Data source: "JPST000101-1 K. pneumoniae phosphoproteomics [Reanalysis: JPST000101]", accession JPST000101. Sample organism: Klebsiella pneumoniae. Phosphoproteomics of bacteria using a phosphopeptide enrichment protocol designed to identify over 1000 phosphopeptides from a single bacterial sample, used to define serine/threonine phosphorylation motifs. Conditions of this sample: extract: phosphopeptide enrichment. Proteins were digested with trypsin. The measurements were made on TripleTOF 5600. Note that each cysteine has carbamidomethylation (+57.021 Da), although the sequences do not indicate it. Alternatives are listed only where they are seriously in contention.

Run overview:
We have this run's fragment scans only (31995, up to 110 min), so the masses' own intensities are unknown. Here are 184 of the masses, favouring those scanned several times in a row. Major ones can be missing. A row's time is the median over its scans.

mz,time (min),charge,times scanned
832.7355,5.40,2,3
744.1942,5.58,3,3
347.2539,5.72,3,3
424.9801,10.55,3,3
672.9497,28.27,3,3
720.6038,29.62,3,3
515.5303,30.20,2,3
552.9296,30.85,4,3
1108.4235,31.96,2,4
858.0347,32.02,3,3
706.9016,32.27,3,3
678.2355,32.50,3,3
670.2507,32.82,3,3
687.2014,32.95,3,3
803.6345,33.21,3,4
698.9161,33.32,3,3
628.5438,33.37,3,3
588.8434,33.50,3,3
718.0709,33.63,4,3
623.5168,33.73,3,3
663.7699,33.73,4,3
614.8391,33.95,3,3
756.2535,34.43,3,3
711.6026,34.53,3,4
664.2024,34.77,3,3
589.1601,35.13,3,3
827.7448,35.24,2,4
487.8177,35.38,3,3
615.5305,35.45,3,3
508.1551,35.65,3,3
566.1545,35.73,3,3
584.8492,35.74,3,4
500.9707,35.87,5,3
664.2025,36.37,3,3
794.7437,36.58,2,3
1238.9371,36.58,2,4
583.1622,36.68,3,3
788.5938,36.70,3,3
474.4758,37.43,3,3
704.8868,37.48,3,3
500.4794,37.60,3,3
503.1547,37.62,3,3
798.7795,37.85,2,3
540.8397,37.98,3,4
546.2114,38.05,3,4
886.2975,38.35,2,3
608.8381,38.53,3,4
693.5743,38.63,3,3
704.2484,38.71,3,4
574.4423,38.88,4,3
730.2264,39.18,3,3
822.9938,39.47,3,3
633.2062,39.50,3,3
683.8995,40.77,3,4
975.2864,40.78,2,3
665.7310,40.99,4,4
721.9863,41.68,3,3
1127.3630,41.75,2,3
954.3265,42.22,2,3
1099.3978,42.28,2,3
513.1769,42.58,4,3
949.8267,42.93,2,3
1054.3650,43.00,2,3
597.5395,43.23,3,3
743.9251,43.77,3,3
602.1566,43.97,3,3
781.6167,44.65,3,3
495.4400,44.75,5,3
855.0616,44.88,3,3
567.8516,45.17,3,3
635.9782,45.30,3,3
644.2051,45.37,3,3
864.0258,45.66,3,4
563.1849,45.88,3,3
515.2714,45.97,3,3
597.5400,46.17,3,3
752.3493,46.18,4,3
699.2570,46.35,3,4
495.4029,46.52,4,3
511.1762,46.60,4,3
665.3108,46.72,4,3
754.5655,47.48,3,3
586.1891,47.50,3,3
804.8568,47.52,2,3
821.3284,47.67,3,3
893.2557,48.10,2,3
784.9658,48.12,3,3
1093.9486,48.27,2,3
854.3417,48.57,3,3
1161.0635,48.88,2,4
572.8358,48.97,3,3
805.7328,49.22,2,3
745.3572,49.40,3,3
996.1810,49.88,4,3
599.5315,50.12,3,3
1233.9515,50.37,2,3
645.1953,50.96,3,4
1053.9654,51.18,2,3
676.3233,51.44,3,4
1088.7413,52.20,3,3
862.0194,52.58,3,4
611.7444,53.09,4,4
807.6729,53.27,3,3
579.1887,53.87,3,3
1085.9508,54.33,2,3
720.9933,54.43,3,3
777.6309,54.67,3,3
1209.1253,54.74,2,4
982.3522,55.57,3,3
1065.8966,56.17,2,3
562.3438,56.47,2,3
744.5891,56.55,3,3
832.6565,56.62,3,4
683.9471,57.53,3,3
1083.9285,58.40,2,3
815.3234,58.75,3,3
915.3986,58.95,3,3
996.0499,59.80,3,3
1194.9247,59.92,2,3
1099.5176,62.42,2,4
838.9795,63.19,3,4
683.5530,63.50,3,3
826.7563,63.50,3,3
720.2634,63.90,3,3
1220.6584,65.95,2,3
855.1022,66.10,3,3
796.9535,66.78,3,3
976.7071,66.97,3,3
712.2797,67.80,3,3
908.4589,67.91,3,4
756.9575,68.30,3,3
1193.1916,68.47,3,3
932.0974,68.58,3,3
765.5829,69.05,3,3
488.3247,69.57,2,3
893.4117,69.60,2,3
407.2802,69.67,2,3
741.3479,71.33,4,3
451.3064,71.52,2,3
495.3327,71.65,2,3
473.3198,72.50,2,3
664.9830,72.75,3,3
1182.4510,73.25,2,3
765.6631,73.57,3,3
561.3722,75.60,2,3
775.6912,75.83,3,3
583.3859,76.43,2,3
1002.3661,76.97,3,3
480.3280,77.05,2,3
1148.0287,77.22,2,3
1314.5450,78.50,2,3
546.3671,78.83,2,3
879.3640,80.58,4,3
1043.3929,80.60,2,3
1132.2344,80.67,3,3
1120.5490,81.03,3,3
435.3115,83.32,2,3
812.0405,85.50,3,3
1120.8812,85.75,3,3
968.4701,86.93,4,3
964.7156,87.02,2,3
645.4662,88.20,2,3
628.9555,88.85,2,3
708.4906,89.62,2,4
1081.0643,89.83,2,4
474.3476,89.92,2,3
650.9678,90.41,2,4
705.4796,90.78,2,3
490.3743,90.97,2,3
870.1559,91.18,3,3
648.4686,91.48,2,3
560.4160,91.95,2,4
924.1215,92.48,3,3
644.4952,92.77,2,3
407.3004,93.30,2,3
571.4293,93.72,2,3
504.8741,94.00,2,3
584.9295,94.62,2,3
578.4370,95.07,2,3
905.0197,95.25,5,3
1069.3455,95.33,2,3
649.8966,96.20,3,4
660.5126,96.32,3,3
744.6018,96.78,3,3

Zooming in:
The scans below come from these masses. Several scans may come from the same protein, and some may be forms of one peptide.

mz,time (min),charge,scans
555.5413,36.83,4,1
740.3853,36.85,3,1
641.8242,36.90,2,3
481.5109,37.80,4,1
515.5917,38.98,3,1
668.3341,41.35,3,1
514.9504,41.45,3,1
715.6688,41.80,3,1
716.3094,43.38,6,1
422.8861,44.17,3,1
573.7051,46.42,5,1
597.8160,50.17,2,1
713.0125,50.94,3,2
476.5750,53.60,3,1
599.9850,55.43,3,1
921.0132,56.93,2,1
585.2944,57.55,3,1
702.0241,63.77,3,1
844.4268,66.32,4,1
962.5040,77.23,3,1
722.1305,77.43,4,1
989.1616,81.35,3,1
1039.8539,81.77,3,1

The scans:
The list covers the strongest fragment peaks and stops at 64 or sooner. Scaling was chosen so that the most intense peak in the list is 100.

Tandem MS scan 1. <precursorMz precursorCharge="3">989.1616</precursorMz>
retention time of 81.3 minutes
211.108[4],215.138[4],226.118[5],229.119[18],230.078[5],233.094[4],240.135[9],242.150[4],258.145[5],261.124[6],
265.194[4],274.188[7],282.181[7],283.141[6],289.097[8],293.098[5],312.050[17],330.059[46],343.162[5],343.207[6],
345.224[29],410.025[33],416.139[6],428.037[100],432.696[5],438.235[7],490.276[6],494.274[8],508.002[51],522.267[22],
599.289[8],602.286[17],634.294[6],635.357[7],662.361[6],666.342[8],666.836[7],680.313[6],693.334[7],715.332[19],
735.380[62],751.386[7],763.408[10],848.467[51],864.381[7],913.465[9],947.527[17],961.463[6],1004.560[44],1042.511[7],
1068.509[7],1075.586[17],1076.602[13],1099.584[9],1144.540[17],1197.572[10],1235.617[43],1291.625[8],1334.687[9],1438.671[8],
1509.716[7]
Fragment assignments: 240.135 = b3+; 242.150 = internal LAG; 274.188 = y2+; 282.181 = internal PAL; 289.097 = internal CAG; 345.224 = y3+; 494.274 = y10-NH3++; 599.289 = b12++; 715.332 = b14-H2O++; 735.380 = y7+; 751.386 = y15-NH3++; 848.467 = y8+; 947.527 = y9+; 1004.560 = y10+; 1068.509 = b11+; 1075.586 = y11+; 1099.584 = b12-H3PO4+; 1144.540 = b23++; 1197.572 = b12+; 1235.617 = y12+; 1334.687 = y13+
Putative peptide: APALLAGHS[Phospho]LGEYSALVCAGVIGFADAVR - very likely, 90%
From: Malonyl CoA-acyl carrier protein transacylase (fabD_2, A0A0C7KGN8)

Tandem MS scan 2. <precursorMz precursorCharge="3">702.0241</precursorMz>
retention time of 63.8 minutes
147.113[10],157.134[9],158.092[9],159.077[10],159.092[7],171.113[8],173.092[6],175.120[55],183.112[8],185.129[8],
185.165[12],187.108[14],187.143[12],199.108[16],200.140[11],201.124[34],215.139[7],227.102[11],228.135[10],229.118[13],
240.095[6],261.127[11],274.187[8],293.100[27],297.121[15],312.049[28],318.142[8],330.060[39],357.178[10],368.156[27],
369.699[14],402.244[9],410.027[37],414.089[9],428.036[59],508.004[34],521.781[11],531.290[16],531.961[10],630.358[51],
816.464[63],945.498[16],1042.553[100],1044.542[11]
Fragment assignments: 157.134 = internal AL-CO; 158.092 = y1-NH3+; 173.092 = a2+; 175.120 = y1+; 185.129 = internal AL; 187.108 = internal SV; 187.143 = internal TL-CO; 199.108 = internal PE-CO; 200.140 = internal QV-CO; 201.124 = internal LD-CO; 215.139 = internal TL; 227.102 = internal PE; 228.135 = internal QV; 229.118 = internal LD; 274.187 = y2+; 297.121 = b3-H2O+; 357.178 = internal VEQ; 368.156 = b4-H2O+; 402.244 = y3+; 521.781 = y9++; 531.290 = y4+; 630.358 = y5+; 816.464 = y7+; 945.498 = y8+; 1042.553 = y9+
Putative peptide: EANALDYATLPESVVEQVR - very likely, 90%
From: Phosphate-binding protein PstS (pstS, A0A2X3CBV8)

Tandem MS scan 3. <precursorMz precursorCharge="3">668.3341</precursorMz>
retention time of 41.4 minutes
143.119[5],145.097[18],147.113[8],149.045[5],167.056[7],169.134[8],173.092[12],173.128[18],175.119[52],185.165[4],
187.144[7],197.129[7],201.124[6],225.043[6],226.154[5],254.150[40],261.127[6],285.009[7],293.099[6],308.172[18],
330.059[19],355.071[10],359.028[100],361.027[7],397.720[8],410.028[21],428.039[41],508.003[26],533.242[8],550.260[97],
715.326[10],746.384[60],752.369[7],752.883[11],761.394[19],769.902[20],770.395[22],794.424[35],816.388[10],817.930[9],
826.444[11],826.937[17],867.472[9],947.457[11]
Fragment assignments: 169.134 = internal PV-CO; 175.119 = y1+; 197.129 = internal PV; 254.150 = b3-H3PO4+; 308.172 = internal LGH; 533.242 = y4-NH3+; 550.260 = y4+; 746.384 = y6+; 761.394 = y14-NH3++; 769.902 = y14++; 816.388 = y7-NH3+; 817.930 = y15-NH3++; 826.444 = y15++; 867.472 = y16-NH3++; 947.457 = y9+
Putative peptide: AT[Phospho]VLGHIQRGGSPVPYDR - very likely, 90%
From: ATP-dependent 6-phosphofructokinase (pfkA, A6TGB8)

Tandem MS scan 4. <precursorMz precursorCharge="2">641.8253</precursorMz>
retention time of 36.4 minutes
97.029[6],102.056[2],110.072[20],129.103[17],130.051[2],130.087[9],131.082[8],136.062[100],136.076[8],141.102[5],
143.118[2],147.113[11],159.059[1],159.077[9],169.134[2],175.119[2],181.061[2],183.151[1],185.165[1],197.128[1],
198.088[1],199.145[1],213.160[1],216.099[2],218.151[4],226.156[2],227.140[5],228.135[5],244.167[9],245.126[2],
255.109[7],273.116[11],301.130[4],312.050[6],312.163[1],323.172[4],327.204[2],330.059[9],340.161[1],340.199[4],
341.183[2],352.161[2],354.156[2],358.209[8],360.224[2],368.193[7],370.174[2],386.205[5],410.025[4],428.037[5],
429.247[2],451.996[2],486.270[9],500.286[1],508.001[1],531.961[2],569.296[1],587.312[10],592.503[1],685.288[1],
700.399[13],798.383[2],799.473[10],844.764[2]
Fragment assignments: 129.103 = y1-H2O+; 130.087 = y1-NH3+; 131.082 = a2+; 147.113 = y1+; 159.077 = b2+; 198.088 = b3-H2O+; 216.099 = b3+; 218.151 = y2+; 228.135 = internal GGI; 255.109 = b4-H2O+; 327.204 = internal GGIV; 358.209 = a5+; 360.224 = y4+; 368.193 = b5-H2O+; 386.205 = b5+; 429.247 = y5-H3PO4+; 486.270 = y6-H3PO4+; 587.312 = y7-H3PO4+; 685.288 = y7+; 700.399 = y8-H3PO4+; 798.383 = y8+; 799.473 = y9-H3PO4+
Putative peptide: SAGGIVLTGS[Phospho]AAAK - very likely, 95%
From: Co-chaperonin GroES (groES, A6TH52)

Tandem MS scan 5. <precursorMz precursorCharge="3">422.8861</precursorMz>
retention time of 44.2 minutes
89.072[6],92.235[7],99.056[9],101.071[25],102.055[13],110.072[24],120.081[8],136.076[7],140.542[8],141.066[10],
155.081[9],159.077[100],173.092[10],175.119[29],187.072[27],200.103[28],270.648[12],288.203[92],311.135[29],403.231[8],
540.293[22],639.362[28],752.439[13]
Fragment assignments: 101.071 = imm Q; 102.055 = imm E; 110.072 = imm H; 159.077 = a2+; 175.119 = y1+; 187.072 = b2+; 200.103 = internal AQ; 270.648 = y4++; 288.203 = y2+; 403.231 = y3+; 540.293 = y4+; 639.362 = y5+; 752.439 = y6+
Putative peptide: DAEAQLVHDLR - near certain, 99%
From: Uncharacterized N-acetyltransferase YhbS (NCTC5047_03094, A0A377X8I7)

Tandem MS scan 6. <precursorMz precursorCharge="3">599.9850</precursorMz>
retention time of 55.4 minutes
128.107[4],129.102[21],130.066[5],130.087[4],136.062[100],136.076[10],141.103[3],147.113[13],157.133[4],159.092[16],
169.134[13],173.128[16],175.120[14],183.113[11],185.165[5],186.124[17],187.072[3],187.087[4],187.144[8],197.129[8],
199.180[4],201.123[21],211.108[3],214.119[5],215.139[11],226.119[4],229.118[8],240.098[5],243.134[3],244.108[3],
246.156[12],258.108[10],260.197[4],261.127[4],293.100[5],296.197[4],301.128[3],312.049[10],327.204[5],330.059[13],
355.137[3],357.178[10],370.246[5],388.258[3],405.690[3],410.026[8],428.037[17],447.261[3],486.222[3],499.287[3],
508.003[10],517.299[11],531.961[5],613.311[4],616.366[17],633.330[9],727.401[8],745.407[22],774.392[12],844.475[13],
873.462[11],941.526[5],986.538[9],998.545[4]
Fragment assignments: 129.102 = y1-H2O+; 130.087 = y1-NH3+; 147.113 = y1+; 159.092 = imm W; 173.128 = a2+; 183.113 = b2-H2O+; 201.123 = b2+; 260.197 = y2+; 296.197 = b3-H2O+; 357.178 = internal VEQ; 370.246 = y3-H2O+; 388.258 = y3+; 486.222 = internal EVEQ; 499.287 = y4-H2O+; 517.299 = y4+; 616.366 = y5+; 727.401 = y6-H2O+; 745.407 = y6+; 844.475 = y7+; 941.526 = y8+; 998.545 = y9+
Putative peptide: VTIEGWNGPVEVEQIK - near certain, 99%
From: Uracil phosphoribosyltransferase (upp, A6TCB0)
Apparently also in the isolation window: NVLVGLGWDAR [z=2] - 175.120 = y1+; 214.119 = b2+; 246.156 = y2+; 327.204 = b3+; 774.392 = y7+; 873.462 = y8+; 986.538 = y9+

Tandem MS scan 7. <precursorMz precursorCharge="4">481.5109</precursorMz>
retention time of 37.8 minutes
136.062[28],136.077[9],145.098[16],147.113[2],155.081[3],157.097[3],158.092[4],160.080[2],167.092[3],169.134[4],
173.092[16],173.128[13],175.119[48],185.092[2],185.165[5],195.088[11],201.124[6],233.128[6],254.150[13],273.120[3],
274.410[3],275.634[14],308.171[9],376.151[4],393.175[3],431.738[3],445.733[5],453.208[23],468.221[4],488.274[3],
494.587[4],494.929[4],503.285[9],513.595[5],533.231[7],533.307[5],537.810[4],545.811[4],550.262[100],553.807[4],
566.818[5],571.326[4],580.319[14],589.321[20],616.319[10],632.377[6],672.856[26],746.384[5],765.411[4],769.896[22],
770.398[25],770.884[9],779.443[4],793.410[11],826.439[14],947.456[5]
Relative to scan 3, this peptide measures about 79.97 Da lighter. Recurring here: that scan's y1+, y4+, y6+, y9+, y14++ and y15++.
Fragment assignments: 136.077 = imm Y; 145.098 = a2+; 155.081 = b2-H2O+; 157.097 = internal SP-CO; 158.092 = y1-NH3+; 167.092 = internal GH-CO; 173.092 = b2+; 173.128 = internal TV-CO; 175.119 = y1+; 185.092 = internal SP; 195.088 = internal GH; 201.124 = internal TV; 254.150 = b3-H2O+; 273.120 = y2-NH3+; 275.634 = y4++; 308.171 = internal LGH; 376.151 = internal PYD; 453.208 = y3+; 494.587 = y13+++; 513.595 = y14+++; 533.231 = y4-NH3+; 545.811 = b11++; 550.262 = y4+; 580.319 = b12-H2O++; 589.321 = b12++; 616.319 = y11++; 672.856 = y12++; 746.384 = y6+; 769.896 = y14++; 770.398 = y14++ 13C; 826.439 = y15++; 947.456 = y9+
Putative peptide: ATVLGHIQRGGSPVPYDR - near certain, 99%
From: ATP-dependent 6-phosphofructokinase (pfkA, A6TGB8)

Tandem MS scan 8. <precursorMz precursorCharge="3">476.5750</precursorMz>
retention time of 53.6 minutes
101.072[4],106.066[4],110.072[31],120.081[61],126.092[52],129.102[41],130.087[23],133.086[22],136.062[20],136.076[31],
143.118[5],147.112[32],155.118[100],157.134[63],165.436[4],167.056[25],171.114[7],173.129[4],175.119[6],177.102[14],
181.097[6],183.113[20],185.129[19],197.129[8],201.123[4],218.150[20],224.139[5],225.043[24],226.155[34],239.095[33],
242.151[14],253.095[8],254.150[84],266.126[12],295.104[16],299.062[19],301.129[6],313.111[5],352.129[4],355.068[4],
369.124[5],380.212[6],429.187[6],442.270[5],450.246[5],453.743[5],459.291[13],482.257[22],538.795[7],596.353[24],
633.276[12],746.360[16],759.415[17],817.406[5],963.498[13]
Fragment assignments: 101.072 = imm Q; 110.072 = imm H; 120.081 = imm F; 129.102 = y1-H2O+; 130.087 = y1-NH3+; 136.076 = imm Y; 143.118 = internal LG-CO; 147.112 = y1+; 157.134 = internal LA-CO; 171.114 = internal LG; 183.113 = b2-H3PO4+; 185.129 = internal LA; 201.123 = y2-NH3+; 218.150 = y2+; 242.151 = internal QL; 253.095 = a2+; 254.150 = b3-H3PO4+; 266.126 = internal HQ; 301.129 = internal YH; 352.129 = b3+; 380.212 = y6++; 429.187 = internal YHQ; 442.270 = y4-NH3+; 450.246 = internal HQLA; 453.743 = y7++; 459.291 = y4+; 482.257 = y8++; 538.795 = y9++; 596.353 = y5+; 759.415 = y6+; 963.498 = y8+
Putative peptide: S[Phospho]LALGFYHQLAK - near certain, 99%
From: Fatty acid metabolism regulator protein (fadR, A6TAW6)

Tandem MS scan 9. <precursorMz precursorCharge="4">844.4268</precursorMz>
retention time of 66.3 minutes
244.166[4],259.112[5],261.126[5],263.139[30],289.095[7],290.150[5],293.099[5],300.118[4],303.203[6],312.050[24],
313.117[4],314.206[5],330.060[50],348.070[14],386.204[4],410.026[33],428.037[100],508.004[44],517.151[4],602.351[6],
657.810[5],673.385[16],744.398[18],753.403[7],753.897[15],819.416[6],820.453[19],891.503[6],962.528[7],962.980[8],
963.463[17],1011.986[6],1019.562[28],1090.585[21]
Fragment assignments: 290.150 = internal AAF; 303.203 = y3+; 314.206 = b3+; 602.351 = y6+; 673.385 = y7+; 744.398 = b14-H2O++; 753.403 = b14++; 820.453 = y8+; 891.503 = y9+; 962.528 = y10+; 962.980 = b17++; 1019.562 = y11+; 1090.585 = y12+
Putative peptide: SLLKPEHQGLATETMCQMNLAGAAFAAIDGVK isolated at M+2 - toss-up, 60% or SLLKPEHQ[Deamidated]GLATETMCQMNLAGAAFAAIDGVK isolated at M+1 - long shot, 25%
Either deamidation, or the instrument picked a heavier isotope.
From: Selenide, water dikinase (selD, A0A2X3H0Y9)

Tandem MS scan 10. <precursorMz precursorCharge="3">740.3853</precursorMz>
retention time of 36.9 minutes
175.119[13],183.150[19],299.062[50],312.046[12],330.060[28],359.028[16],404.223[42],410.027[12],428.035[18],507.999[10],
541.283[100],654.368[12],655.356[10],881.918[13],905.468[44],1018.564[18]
Fragment assignments: 175.119 = y1+; 404.223 = y4+; 541.283 = y5+; 654.368 = y6+; 905.468 = y8+
Putative peptide: KVVLEGDEETTINHIHATGR - very likely, 90%
From: Stationary-phase-induced ribosome-associated protein (sra, A0A0W8AU70)

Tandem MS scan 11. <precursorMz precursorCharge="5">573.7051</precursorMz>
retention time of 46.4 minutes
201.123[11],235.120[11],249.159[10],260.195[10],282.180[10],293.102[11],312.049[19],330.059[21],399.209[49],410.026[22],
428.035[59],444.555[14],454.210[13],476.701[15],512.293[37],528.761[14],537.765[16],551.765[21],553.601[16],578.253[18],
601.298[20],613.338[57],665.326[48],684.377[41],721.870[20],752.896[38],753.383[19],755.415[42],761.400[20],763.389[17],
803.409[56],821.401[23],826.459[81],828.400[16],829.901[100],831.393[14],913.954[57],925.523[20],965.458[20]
Fragment assignments: 201.123 = internal LS; 282.180 = internal PAI; 399.209 = y3+; 512.293 = y4+; 551.765 = b8++; 553.601 = b13+++; 578.253 = b4+; 601.298 = b9++; 613.338 = y5+; 665.326 = b10++; 684.377 = y6+; 721.870 = b11++; 755.415 = y7+; 763.389 = b12-H2O++; 821.401 = b13-NH3++; 826.459 = y8+; 828.400 = b6+; 829.901 = b13++; 913.954 = b15++; 925.523 = y9+; 965.458 = b7+
Putative peptide: ERYELHHHVQITDPAIVAAATLSHR - near certain, 99%
From: Chaperone protein ClpB (clpB, A6TCK0)

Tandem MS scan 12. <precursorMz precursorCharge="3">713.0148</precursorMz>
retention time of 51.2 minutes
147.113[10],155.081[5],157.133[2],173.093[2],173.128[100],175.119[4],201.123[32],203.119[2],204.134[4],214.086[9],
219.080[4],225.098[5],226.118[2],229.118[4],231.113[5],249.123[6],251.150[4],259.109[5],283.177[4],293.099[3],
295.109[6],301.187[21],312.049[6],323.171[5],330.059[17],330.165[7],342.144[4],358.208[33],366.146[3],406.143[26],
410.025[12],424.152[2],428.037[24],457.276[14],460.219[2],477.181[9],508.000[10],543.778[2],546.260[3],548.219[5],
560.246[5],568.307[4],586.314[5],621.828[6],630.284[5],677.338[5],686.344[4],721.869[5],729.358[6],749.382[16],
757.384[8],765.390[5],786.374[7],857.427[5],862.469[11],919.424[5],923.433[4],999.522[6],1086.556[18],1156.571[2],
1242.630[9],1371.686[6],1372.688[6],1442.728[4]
Fragment assignments: 147.113 = y1+; 155.081 = internal GP; 173.128 = a2+; 201.123 = b2+; 204.134 = y2+; 219.080 = internal M[Oxidation]A; 225.098 = internal SH; 229.118 = internal VE; 251.150 = internal HL; 283.177 = y3-H2O+; 295.109 = internal FM[Oxidation]; 301.187 = y3+; 330.165 = b3+; 358.208 = y4+; 366.146 = internal FM[Oxidation]A; 406.143 = internal EFM[Oxidation]-H2O; 424.152 = internal EFM[Oxidation]; 457.276 = y5+; 543.778 = y10++; 568.307 = y6-H2O+; 586.314 = y6+; 621.828 = y12++; 677.338 = y13-H2O++; 686.344 = y13++; 721.869 = y14++; 749.382 = y7+; 757.384 = y15++; 862.469 = y8+; 999.522 = y9+; 1086.556 = y10+; 1371.686 = y13+; 1372.688 = y13+ 13C; 1442.728 = y14+
Putative peptide: TVEFM[Oxidation]AAEGVSHLYEVGPGK - near certain, 99%
From: Malonyl CoA-acyl carrier protein transacylase (fabD_2, A0A0C7KGN8)

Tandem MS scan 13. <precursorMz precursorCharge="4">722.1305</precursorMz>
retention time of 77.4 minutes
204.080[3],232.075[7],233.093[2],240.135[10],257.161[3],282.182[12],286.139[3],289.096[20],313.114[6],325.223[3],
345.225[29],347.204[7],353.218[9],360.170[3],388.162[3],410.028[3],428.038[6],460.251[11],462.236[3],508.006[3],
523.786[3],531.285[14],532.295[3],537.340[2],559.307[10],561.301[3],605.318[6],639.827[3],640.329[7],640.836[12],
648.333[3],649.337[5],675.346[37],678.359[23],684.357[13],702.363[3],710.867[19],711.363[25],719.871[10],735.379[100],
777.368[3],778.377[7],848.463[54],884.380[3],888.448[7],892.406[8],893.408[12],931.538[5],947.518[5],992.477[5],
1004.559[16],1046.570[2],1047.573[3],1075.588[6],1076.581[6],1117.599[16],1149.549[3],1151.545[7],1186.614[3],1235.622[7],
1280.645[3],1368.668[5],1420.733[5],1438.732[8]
Compared with scan 1, the neutral mass is about 79.97 Da lighter. Shared peaks include that scan's b3+, y3+, y7+, y8+, y10+, y11+ and y12+. Moved by the same mass, divided by the ion's charge: that scan's b12+ to 1117.599, b12++ to 559.307.
Fragment assignments: 204.080 = internal CA-CO; 232.075 = internal CA; 240.135 = b3+; 257.161 = y2-NH3+; 282.182 = internal PAL; 286.139 = internal DAV; 289.096 = internal CAG; 325.223 = a4+; 345.225 = y3+; 353.218 = b4+; 388.162 = internal VCAG; 460.251 = y4+; 531.285 = y5+; 537.340 = b6+; 559.307 = b12++; 640.836 = b13++; 675.346 = b14-H2O++; 678.359 = y6+; 684.357 = b14++; 710.867 = b15-H2O++; 711.363 = b15-H2O++ 13C; 719.871 = b15++; 735.379 = y7+; 848.463 = y8+; 931.538 = b10+; 1004.559 = y10+; 1075.588 = y11+; 1117.599 = b12+; 1235.622 = y12+; 1420.733 = b15-H2O+; 1438.732 = b15+
Putative peptide: APALLAGHSLGEYSALVCAGVIGFADAVR - near certain, 99%
From: Malonyl CoA-acyl carrier protein transacylase (fabD_2, A0A0C7KGN8)
Apparently also in the isolation window: DAGSIAVGEVISAVDESVDATR [z=3] - 347.204 = y3+; 561.301 = y5+; 648.333 = y6+; 892.406 = y8+

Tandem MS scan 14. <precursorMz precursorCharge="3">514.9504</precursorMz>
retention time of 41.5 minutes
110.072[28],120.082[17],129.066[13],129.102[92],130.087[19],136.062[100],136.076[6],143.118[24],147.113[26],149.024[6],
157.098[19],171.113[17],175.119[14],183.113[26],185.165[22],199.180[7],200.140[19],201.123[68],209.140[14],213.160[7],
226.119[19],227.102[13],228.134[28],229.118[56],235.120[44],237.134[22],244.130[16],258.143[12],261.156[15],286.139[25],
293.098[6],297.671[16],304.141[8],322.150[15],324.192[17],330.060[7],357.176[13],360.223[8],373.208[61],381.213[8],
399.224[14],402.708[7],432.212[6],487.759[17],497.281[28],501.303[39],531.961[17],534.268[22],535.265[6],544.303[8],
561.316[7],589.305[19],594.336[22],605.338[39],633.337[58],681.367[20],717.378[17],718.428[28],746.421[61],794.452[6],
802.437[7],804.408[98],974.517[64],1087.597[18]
Fragment assignments: 129.066 = b2+; 129.102 = y1-H2O+; 130.087 = y1-NH3+; 147.113 = y1+; 200.140 = a3+; 228.134 = b3+; 258.143 = y2-H2O+; 286.139 = internal GVE; 357.176 = b4+; 373.208 = y3+; 399.224 = internal EVLG; 402.708 = y7++; 487.759 = y9++; 501.303 = y4+; 544.303 = y10++; 717.378 = y6+; 804.408 = y7+; 974.517 = y9+; 1087.597 = y10+
Putative peptide: AGVEVLGISTDKPEK - near certain, 99%
From: thioredoxin-dependent peroxiredoxin (bcp, A6TCA3)
Apparently also in the isolation window: ERFTVLISPHVNK [z=3] - 261.156 = y2+; 360.223 = y3+; 497.281 = y4+; 534.268 = b4+; 594.336 = y5+; 633.337 = b5+; 681.367 = y6+; 746.421 = b6+; 794.452 = y7+

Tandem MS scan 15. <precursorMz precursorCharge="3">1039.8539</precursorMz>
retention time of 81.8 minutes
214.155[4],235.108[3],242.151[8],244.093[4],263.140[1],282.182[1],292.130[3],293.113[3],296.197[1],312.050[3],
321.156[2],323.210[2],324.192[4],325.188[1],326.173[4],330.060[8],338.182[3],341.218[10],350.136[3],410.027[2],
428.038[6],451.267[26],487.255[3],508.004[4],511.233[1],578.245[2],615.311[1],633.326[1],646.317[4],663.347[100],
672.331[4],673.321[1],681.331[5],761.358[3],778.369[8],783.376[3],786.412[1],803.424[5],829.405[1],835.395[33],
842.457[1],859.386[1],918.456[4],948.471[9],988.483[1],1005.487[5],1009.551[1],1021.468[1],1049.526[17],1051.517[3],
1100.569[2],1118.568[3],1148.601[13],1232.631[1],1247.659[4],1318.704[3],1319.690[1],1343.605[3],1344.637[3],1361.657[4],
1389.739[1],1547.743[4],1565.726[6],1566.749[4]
Fragment assignments: 214.155 = a2+; 235.108 = internal YA; 242.151 = b2+; 244.093 = internal NE; 263.140 = internal VY; 292.130 = internal GYA; 293.113 = internal YE; 321.156 = y2-NH3+; 323.210 = b3-H2O+; 324.192 = b3-NH3+; 326.173 = internal PDL; 338.182 = y2+; 341.218 = b3+; 350.136 = internal YEG; 451.267 = y3+; 487.255 = b4-NH3+; 615.311 = b5-H2O+; 633.326 = b5+; 646.317 = y5-NH3+; 663.347 = y5+; 672.331 = b6-H2O+; 673.321 = b6-NH3+; 778.369 = y6+; 786.412 = b7-NH3+; 803.424 = b7+; 835.395 = y7+; 918.456 = b8+; 948.471 = y8+; 1005.487 = b9+; 1049.526 = y9+; 1118.568 = b10+; 1148.601 = y10+; 1232.631 = b11+; 1247.659 = y11+; 1318.704 = y12+; 1344.637 = b12-NH3+; 1361.657 = b12+; 1389.739 = y13+; 1547.743 = b14-H2O+
Putative peptide: QLVYEGLDSLNEFGYAAVVTLGDPDLYR - near certain, 99%
From: Uncharacterized N-acetyltransferase YhbS (NCTC5047_03094, A0A377X8I7)

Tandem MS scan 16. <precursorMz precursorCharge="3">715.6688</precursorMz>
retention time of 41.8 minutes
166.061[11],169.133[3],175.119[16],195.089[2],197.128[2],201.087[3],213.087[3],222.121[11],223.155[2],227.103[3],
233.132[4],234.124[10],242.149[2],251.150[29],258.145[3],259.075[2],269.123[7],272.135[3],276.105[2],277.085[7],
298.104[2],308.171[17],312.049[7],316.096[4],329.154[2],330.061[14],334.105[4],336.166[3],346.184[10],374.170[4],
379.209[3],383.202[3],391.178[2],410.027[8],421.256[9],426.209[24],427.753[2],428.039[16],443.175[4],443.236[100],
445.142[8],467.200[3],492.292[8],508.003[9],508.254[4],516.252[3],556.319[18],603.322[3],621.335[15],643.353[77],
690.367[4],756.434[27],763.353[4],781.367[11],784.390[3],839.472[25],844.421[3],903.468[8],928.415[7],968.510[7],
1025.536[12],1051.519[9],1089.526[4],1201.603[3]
Fragment assignments: 175.119 = y1+; 195.089 = internal HG; 201.087 = internal AE; 222.121 = y4++; 223.155 = a2+; 242.149 = internal GLA; 251.150 = b2+; 259.075 = internal EM[Oxidation]-H2O; 269.123 = internal PGN; 272.135 = y2-NH3+; 277.085 = internal EM[Oxidation]; 308.171 = b3+; 316.096 = internal GEM[Oxidation]-H2O; 329.154 = y3-NH3+; 334.105 = internal GEM[Oxidation]; 346.184 = y3+; 379.209 = internal HGLA; 421.256 = b4+; 426.209 = y4-NH3+; 443.236 = y4+; 492.292 = b5+; 556.319 = y5+; 603.322 = b6-H2O+; 621.335 = b6+; 643.353 = y6+; 756.434 = y7+; 763.353 = b7-H2O+; 781.367 = b7+; 839.472 = y8-CH4SO+; 903.468 = y8+; 968.510 = y9-CH4SO+; 1025.536 = y10-CH4SO+; 1089.526 = y10+
Putative peptide: IHGLAECM[Oxidation]QGEM[Oxidation]ISLPGNR - near certain, 99%
From: ATP synthase subunit alpha (atpA, A6TG38)

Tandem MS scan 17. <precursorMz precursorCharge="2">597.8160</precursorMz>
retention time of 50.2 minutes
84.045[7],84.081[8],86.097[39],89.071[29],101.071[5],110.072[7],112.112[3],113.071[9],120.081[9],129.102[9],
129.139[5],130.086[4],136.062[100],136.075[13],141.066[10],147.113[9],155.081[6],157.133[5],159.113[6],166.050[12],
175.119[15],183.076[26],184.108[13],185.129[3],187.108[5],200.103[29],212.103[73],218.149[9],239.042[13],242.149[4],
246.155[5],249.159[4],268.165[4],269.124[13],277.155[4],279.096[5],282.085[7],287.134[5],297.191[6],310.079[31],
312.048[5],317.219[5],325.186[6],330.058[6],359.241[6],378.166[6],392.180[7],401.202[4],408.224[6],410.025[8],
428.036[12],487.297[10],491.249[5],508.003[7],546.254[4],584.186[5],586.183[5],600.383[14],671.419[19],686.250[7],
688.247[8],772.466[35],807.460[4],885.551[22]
Fragment assignments: 84.045 = imm Q-NH3; 86.097 = imm L/I; 101.071 = imm Q; 141.066 = b2-H3PO4+; 175.119 = y1+; 212.103 = b3-H3PO4+; 239.042 = b2+; 246.155 = y2+; 282.085 = a3+; 310.079 = b3+; 325.186 = b4-H3PO4+; 359.241 = y3+; 487.297 = y4+; 600.383 = y5+; 671.419 = y6+; 772.466 = y7+; 885.551 = y8+
Putative peptide: S[Phospho]AALTALQLAR - near certain, 99%
From: PTS lactose transporter subunit IIA (chbA_2, A0A060VD99)

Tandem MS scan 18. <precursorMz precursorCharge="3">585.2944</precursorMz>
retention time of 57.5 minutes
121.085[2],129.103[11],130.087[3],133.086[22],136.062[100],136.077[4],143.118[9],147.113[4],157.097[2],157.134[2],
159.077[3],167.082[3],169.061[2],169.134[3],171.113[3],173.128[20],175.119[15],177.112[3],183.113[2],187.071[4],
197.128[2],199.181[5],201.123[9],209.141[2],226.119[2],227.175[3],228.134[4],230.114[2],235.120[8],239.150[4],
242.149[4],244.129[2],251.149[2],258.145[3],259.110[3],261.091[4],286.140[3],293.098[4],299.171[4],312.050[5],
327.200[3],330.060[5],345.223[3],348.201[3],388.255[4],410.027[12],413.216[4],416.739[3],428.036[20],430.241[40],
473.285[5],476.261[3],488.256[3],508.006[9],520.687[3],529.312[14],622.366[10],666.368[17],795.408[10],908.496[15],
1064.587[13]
Fragment assignments: 175.119 = y1+; 228.134 = internal GLG; 242.149 = b3+; 286.140 = internal EGV; 299.171 = b4+; 413.216 = y4-NH3+; 430.241 = y4+; 529.312 = y5+; 666.368 = y6+; 795.408 = y7+; 908.496 = y8+; 1064.587 = y10+
Putative peptide: AGLGMMEGVLEHVPSAR - near certain, 99%
From: Uracil phosphoribosyltransferase (upp, A6TCB0)

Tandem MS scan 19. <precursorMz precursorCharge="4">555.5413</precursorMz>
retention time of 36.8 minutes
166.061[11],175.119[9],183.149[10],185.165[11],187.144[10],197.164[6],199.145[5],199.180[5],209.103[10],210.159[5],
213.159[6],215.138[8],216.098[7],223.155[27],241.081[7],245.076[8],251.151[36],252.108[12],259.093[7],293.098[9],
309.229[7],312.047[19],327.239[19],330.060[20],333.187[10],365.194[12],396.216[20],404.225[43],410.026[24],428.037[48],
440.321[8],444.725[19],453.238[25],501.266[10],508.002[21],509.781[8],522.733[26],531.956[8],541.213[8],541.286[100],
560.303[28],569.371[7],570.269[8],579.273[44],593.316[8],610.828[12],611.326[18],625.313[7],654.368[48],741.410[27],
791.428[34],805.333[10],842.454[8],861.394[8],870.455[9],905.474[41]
The same neutral mass as scan 10, in a different charge state and at about the same time. Shared peaks include scan 10's y1+, y4+, y5+, y6+ and y8+.
Fragment assignments: 175.119 = y1+; 185.165 = internal VL-CO; 187.144 = internal TI-CO; 199.145 = internal VV; 209.103 = internal HA; 210.159 = b2-H2O+; 213.159 = internal VL; 215.138 = internal TI; 223.155 = internal HI-CO; 241.081 = internal EE-H2O; 245.076 = internal DE; 251.151 = internal HI; 252.108 = internal NH; 259.093 = internal EE; 309.229 = b3-H2O+; 327.239 = b3+; 333.187 = y3+; 365.194 = internal INH; 396.216 = y7++; 404.225 = y4+; 440.321 = b4+; 444.725 = y8-NH3++; 453.238 = y8++; 501.266 = y9-NH3++; 509.781 = y9++; 541.286 = y5+; 560.303 = y10++; 569.371 = b5+; 610.828 = y11++; 654.368 = y6+; 741.410 = b7+; 791.428 = y7+; 870.455 = b8+; 905.474 = y8+
Putative peptide: KVVLEGDEETTINHIHATGR - near certain, 99%
From: Stationary-phase-induced ribosome-associated protein (sra, A0A0W8AU70)

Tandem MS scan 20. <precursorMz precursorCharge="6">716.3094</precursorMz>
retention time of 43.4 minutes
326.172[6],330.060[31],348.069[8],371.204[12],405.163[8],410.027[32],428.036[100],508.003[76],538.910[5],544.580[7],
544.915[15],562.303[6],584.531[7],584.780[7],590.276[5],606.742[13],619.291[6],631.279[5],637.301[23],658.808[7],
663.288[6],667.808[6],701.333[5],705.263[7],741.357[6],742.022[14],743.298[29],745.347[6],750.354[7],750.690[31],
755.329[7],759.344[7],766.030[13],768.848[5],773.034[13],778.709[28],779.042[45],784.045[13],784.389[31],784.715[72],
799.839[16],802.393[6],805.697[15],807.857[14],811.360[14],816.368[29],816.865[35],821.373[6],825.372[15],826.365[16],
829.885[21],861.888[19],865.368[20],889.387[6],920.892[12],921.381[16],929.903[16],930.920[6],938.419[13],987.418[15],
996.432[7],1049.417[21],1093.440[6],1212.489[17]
Fragment assignments: 326.172 = b3-H2O+; 371.204 = y3+; 405.163 = internal MLC; 562.303 = b5-H2O+; 590.276 = b10-H2O++; 606.742 = y9++; 619.291 = y5-H2O+; 637.301 = y5+; 658.808 = b11-H2O++; 663.288 = y10++; 667.808 = b11++; 743.298 = y11++; 759.344 = b13-H2O++; 799.839 = y12++; 816.368 = b14-H2O++; 816.865 = b14-NH3++; 825.372 = b14++; 865.368 = y13++; 889.387 = y7+; 920.892 = y14-H2O++; 921.381 = y14-NH3++; 929.903 = y14++; 938.419 = b16++; 987.418 = b17-NH3++; 1049.417 = y8+; 1212.489 = y9+
Putative peptide: ELTVHHIDHDHSNNPEDGSNWEMLCLYCHDHEHSK - very likely, 90%
From: Putative HNH nuclease YajD (NCTC13465_02149, A0A2X3FCE6)

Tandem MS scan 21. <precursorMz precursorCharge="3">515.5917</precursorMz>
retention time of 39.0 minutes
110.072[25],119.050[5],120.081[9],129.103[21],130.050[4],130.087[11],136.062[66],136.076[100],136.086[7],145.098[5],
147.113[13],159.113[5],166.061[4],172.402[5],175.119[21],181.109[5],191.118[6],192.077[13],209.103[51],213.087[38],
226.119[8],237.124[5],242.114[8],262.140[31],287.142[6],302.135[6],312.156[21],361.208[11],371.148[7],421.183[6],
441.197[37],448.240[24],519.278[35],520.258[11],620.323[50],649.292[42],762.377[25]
Fragment assignments: 110.072 = imm H; 129.103 = y1-H2O+; 130.087 = y1-NH3+; 136.076 = imm Y; 147.113 = y1+; 181.109 = y3++; 209.103 = b2+; 213.087 = internal PD; 262.140 = y2+; 302.135 = internal SVD; 312.156 = internal PDV; 361.208 = y3+; 421.183 = b4+; 441.197 = internal PDVE; 448.240 = y4+; 519.278 = y5+; 520.258 = b5+; 620.323 = y6+; 649.292 = b6+; 762.377 = b7+
Putative peptide: AHPDVELYTASVDK - near certain, 99%
From: Uracil phosphoribosyltransferase (upp, A6TCB0)

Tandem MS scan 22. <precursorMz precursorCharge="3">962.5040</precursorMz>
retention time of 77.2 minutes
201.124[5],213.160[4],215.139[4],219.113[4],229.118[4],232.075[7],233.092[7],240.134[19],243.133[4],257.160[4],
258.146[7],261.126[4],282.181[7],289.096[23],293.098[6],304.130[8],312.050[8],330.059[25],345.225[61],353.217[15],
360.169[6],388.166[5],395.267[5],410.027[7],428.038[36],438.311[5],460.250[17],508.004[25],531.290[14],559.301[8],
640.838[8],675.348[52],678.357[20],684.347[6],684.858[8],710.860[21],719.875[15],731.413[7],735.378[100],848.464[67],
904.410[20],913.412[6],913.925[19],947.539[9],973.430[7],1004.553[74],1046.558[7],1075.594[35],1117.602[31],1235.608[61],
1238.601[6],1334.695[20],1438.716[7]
The same neutral mass as scan 13, at another charge and at about the same time. Recurring here: scan 13's y4+, y5+, y6+, y7+, y8+, y10+, y11+ and y12+.
Fragment assignments: 201.124 = internal SL; 213.160 = internal LV; 219.113 = internal FA; 232.075 = internal CA; 240.134 = b3+; 257.160 = y2-NH3+; 258.146 = internal SLG; 282.181 = internal PAL; 289.096 = internal CAG; 345.225 = y3+; 353.217 = b4+; 388.166 = internal VCAG; 395.267 = internal PALL; 460.250 = y4+; 531.290 = y5+; 559.301 = b12++; 640.838 = b13++; 675.348 = b14-H2O++; 678.357 = y6+; 684.347 = b14++; 710.860 = b15-H2O++; 719.875 = b15++; 731.413 = b8+; 735.378 = y7+; 848.464 = y8+; 947.539 = y9+; 1004.553 = y10+; 1075.594 = y11+; 1117.602 = b12+; 1235.608 = y12+; 1334.695 = y13+; 1438.716 = b15+
Putative peptide: APALLAGHSLGEYSALVCAGVIGFADAVR - near certain, 99%
From: Malonyl CoA-acyl carrier protein transacylase (fabD_2, A0A0C7KGN8)

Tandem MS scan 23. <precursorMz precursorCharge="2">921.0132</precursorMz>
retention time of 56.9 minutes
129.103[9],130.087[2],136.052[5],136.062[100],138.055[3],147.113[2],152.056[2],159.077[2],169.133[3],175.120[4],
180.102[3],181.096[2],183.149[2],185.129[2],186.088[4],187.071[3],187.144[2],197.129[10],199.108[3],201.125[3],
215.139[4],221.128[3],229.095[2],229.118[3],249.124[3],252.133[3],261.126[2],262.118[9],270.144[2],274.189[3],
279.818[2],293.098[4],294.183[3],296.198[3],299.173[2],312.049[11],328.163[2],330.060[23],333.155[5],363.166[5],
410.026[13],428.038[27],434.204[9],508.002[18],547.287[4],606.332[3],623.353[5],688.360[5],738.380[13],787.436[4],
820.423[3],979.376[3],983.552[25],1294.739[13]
Fragment assignments: 129.103 = y1-H2O+; 130.087 = y1-NH3+; 147.113 = y1+; 187.144 = a2+; 197.129 = b2-H2O+; 215.139 = b2+; 547.287 = b5+; 688.360 = y6+; 787.436 = y7+; 983.552 = y9+; 1294.739 = y12+
Putative peptide: ITFNAPTIPVVNNVDVK - very likely, 90%
From: Malonyl CoA-acyl carrier protein transacylase (fabD_2, A0A0C7KGN8)

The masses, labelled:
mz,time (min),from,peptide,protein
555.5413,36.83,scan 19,KVVLEGDEETTINHIHATGR,sra
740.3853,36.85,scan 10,KVVLEGDEETTINHIHATGR,sra
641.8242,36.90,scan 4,SAGGIVLTGS[Phospho]AAAK,groES
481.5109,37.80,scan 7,ATVLGHIQRGGSPVPYDR,pfkA
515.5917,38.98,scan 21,AHPDVELYTASVDK,upp
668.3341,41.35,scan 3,AT[Phospho]VLGHIQRGGSPVPYDR,pfkA
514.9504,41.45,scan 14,AGVEVLGISTDKPEK,bcp
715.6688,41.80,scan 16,IHGLAECM[Oxidation]QGEM[Oxidation]ISLPGNR,atpA
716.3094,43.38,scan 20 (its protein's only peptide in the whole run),ELTVHHIDHDHSNNPEDGSNWEMLCLYCHDHEHSK,Putative HNH nuclease YajD (A0A2X3FCE6) (rests on one peptide)
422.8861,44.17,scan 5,DAEAQLVHDLR,Uncharacterized N-acetyltransferase YhbS (A0A377X8I7)
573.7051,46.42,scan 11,ERYELHHHVQITDPAIVAAATLSHR,clpB
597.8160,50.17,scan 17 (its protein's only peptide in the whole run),S[Phospho]AALTALQLAR,PTS lactose transporter subunit IIA (A0A060VD99) (rests on one peptide)
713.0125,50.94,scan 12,TVEFM[Oxidation]AAEGVSHLYEVGPGK,Malonyl CoA-acyl carrier protein transacylase (A0A0C7KGN8)
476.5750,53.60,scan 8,S[Phospho]LALGFYHQLAK,fadR
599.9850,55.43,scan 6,VTIEGWNGPVEVEQIK,upp
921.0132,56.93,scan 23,ITFNAPTIPVVNNVDVK,Malonyl CoA-acyl carrier protein transacylase (A0A0C7KGN8)
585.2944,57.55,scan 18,AGLGMMEGVLEHVPSAR,upp
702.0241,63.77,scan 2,EANALDYATLPESVVEQVR,pstS
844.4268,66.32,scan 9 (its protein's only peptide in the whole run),SLLKPEHQGLATETMCQMNLAGAAFAAIDGVK isolated at M+2 (uncertain),selD (rests on one peptide)
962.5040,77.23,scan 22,APALLAGHSLGEYSALVCAGVIGFADAVR,Malonyl CoA-acyl carrier protein transacylase (A0A0C7KGN8)
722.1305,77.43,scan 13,APALLAGHSLGEYSALVCAGVIGFADAVR,Malonyl CoA-acyl carrier protein transacylase (A0A0C7KGN8)
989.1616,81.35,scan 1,APALLAGHS[Phospho]LGEYSALVCAGVIGFADAVR,Malonyl CoA-acyl carrier protein transacylase (A0A0C7KGN8)
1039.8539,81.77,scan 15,QLVYEGLDSLNEFGYAAVVTLGDPDLYR,Uncharacterized N-acetyltransferase YhbS (A0A377X8I7)

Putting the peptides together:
- Scans 1, 12, 13, 22 and 23: 3 peptides of Malonyl CoA-acyl carrier protein transacylase (fabD_2, A0A0C7KGN8). These scans cover residues 84-112, 219-235 and 260-279 of its 309 residues.
- Scans 5 and 15: 2 peptides of Uncharacterized N-acetyltransferase YhbS (NCTC5047_03094, A0A377X8I7). These scans cover residues 25-35 and 91-118 of its 167 residues.
- Scans 6, 18 and 21: 3 peptides of Uracil phosphoribosyltransferase (upp, A6TCB0). These scans cover residues 52-67, 79-95 and 172-185 of its 208 residues.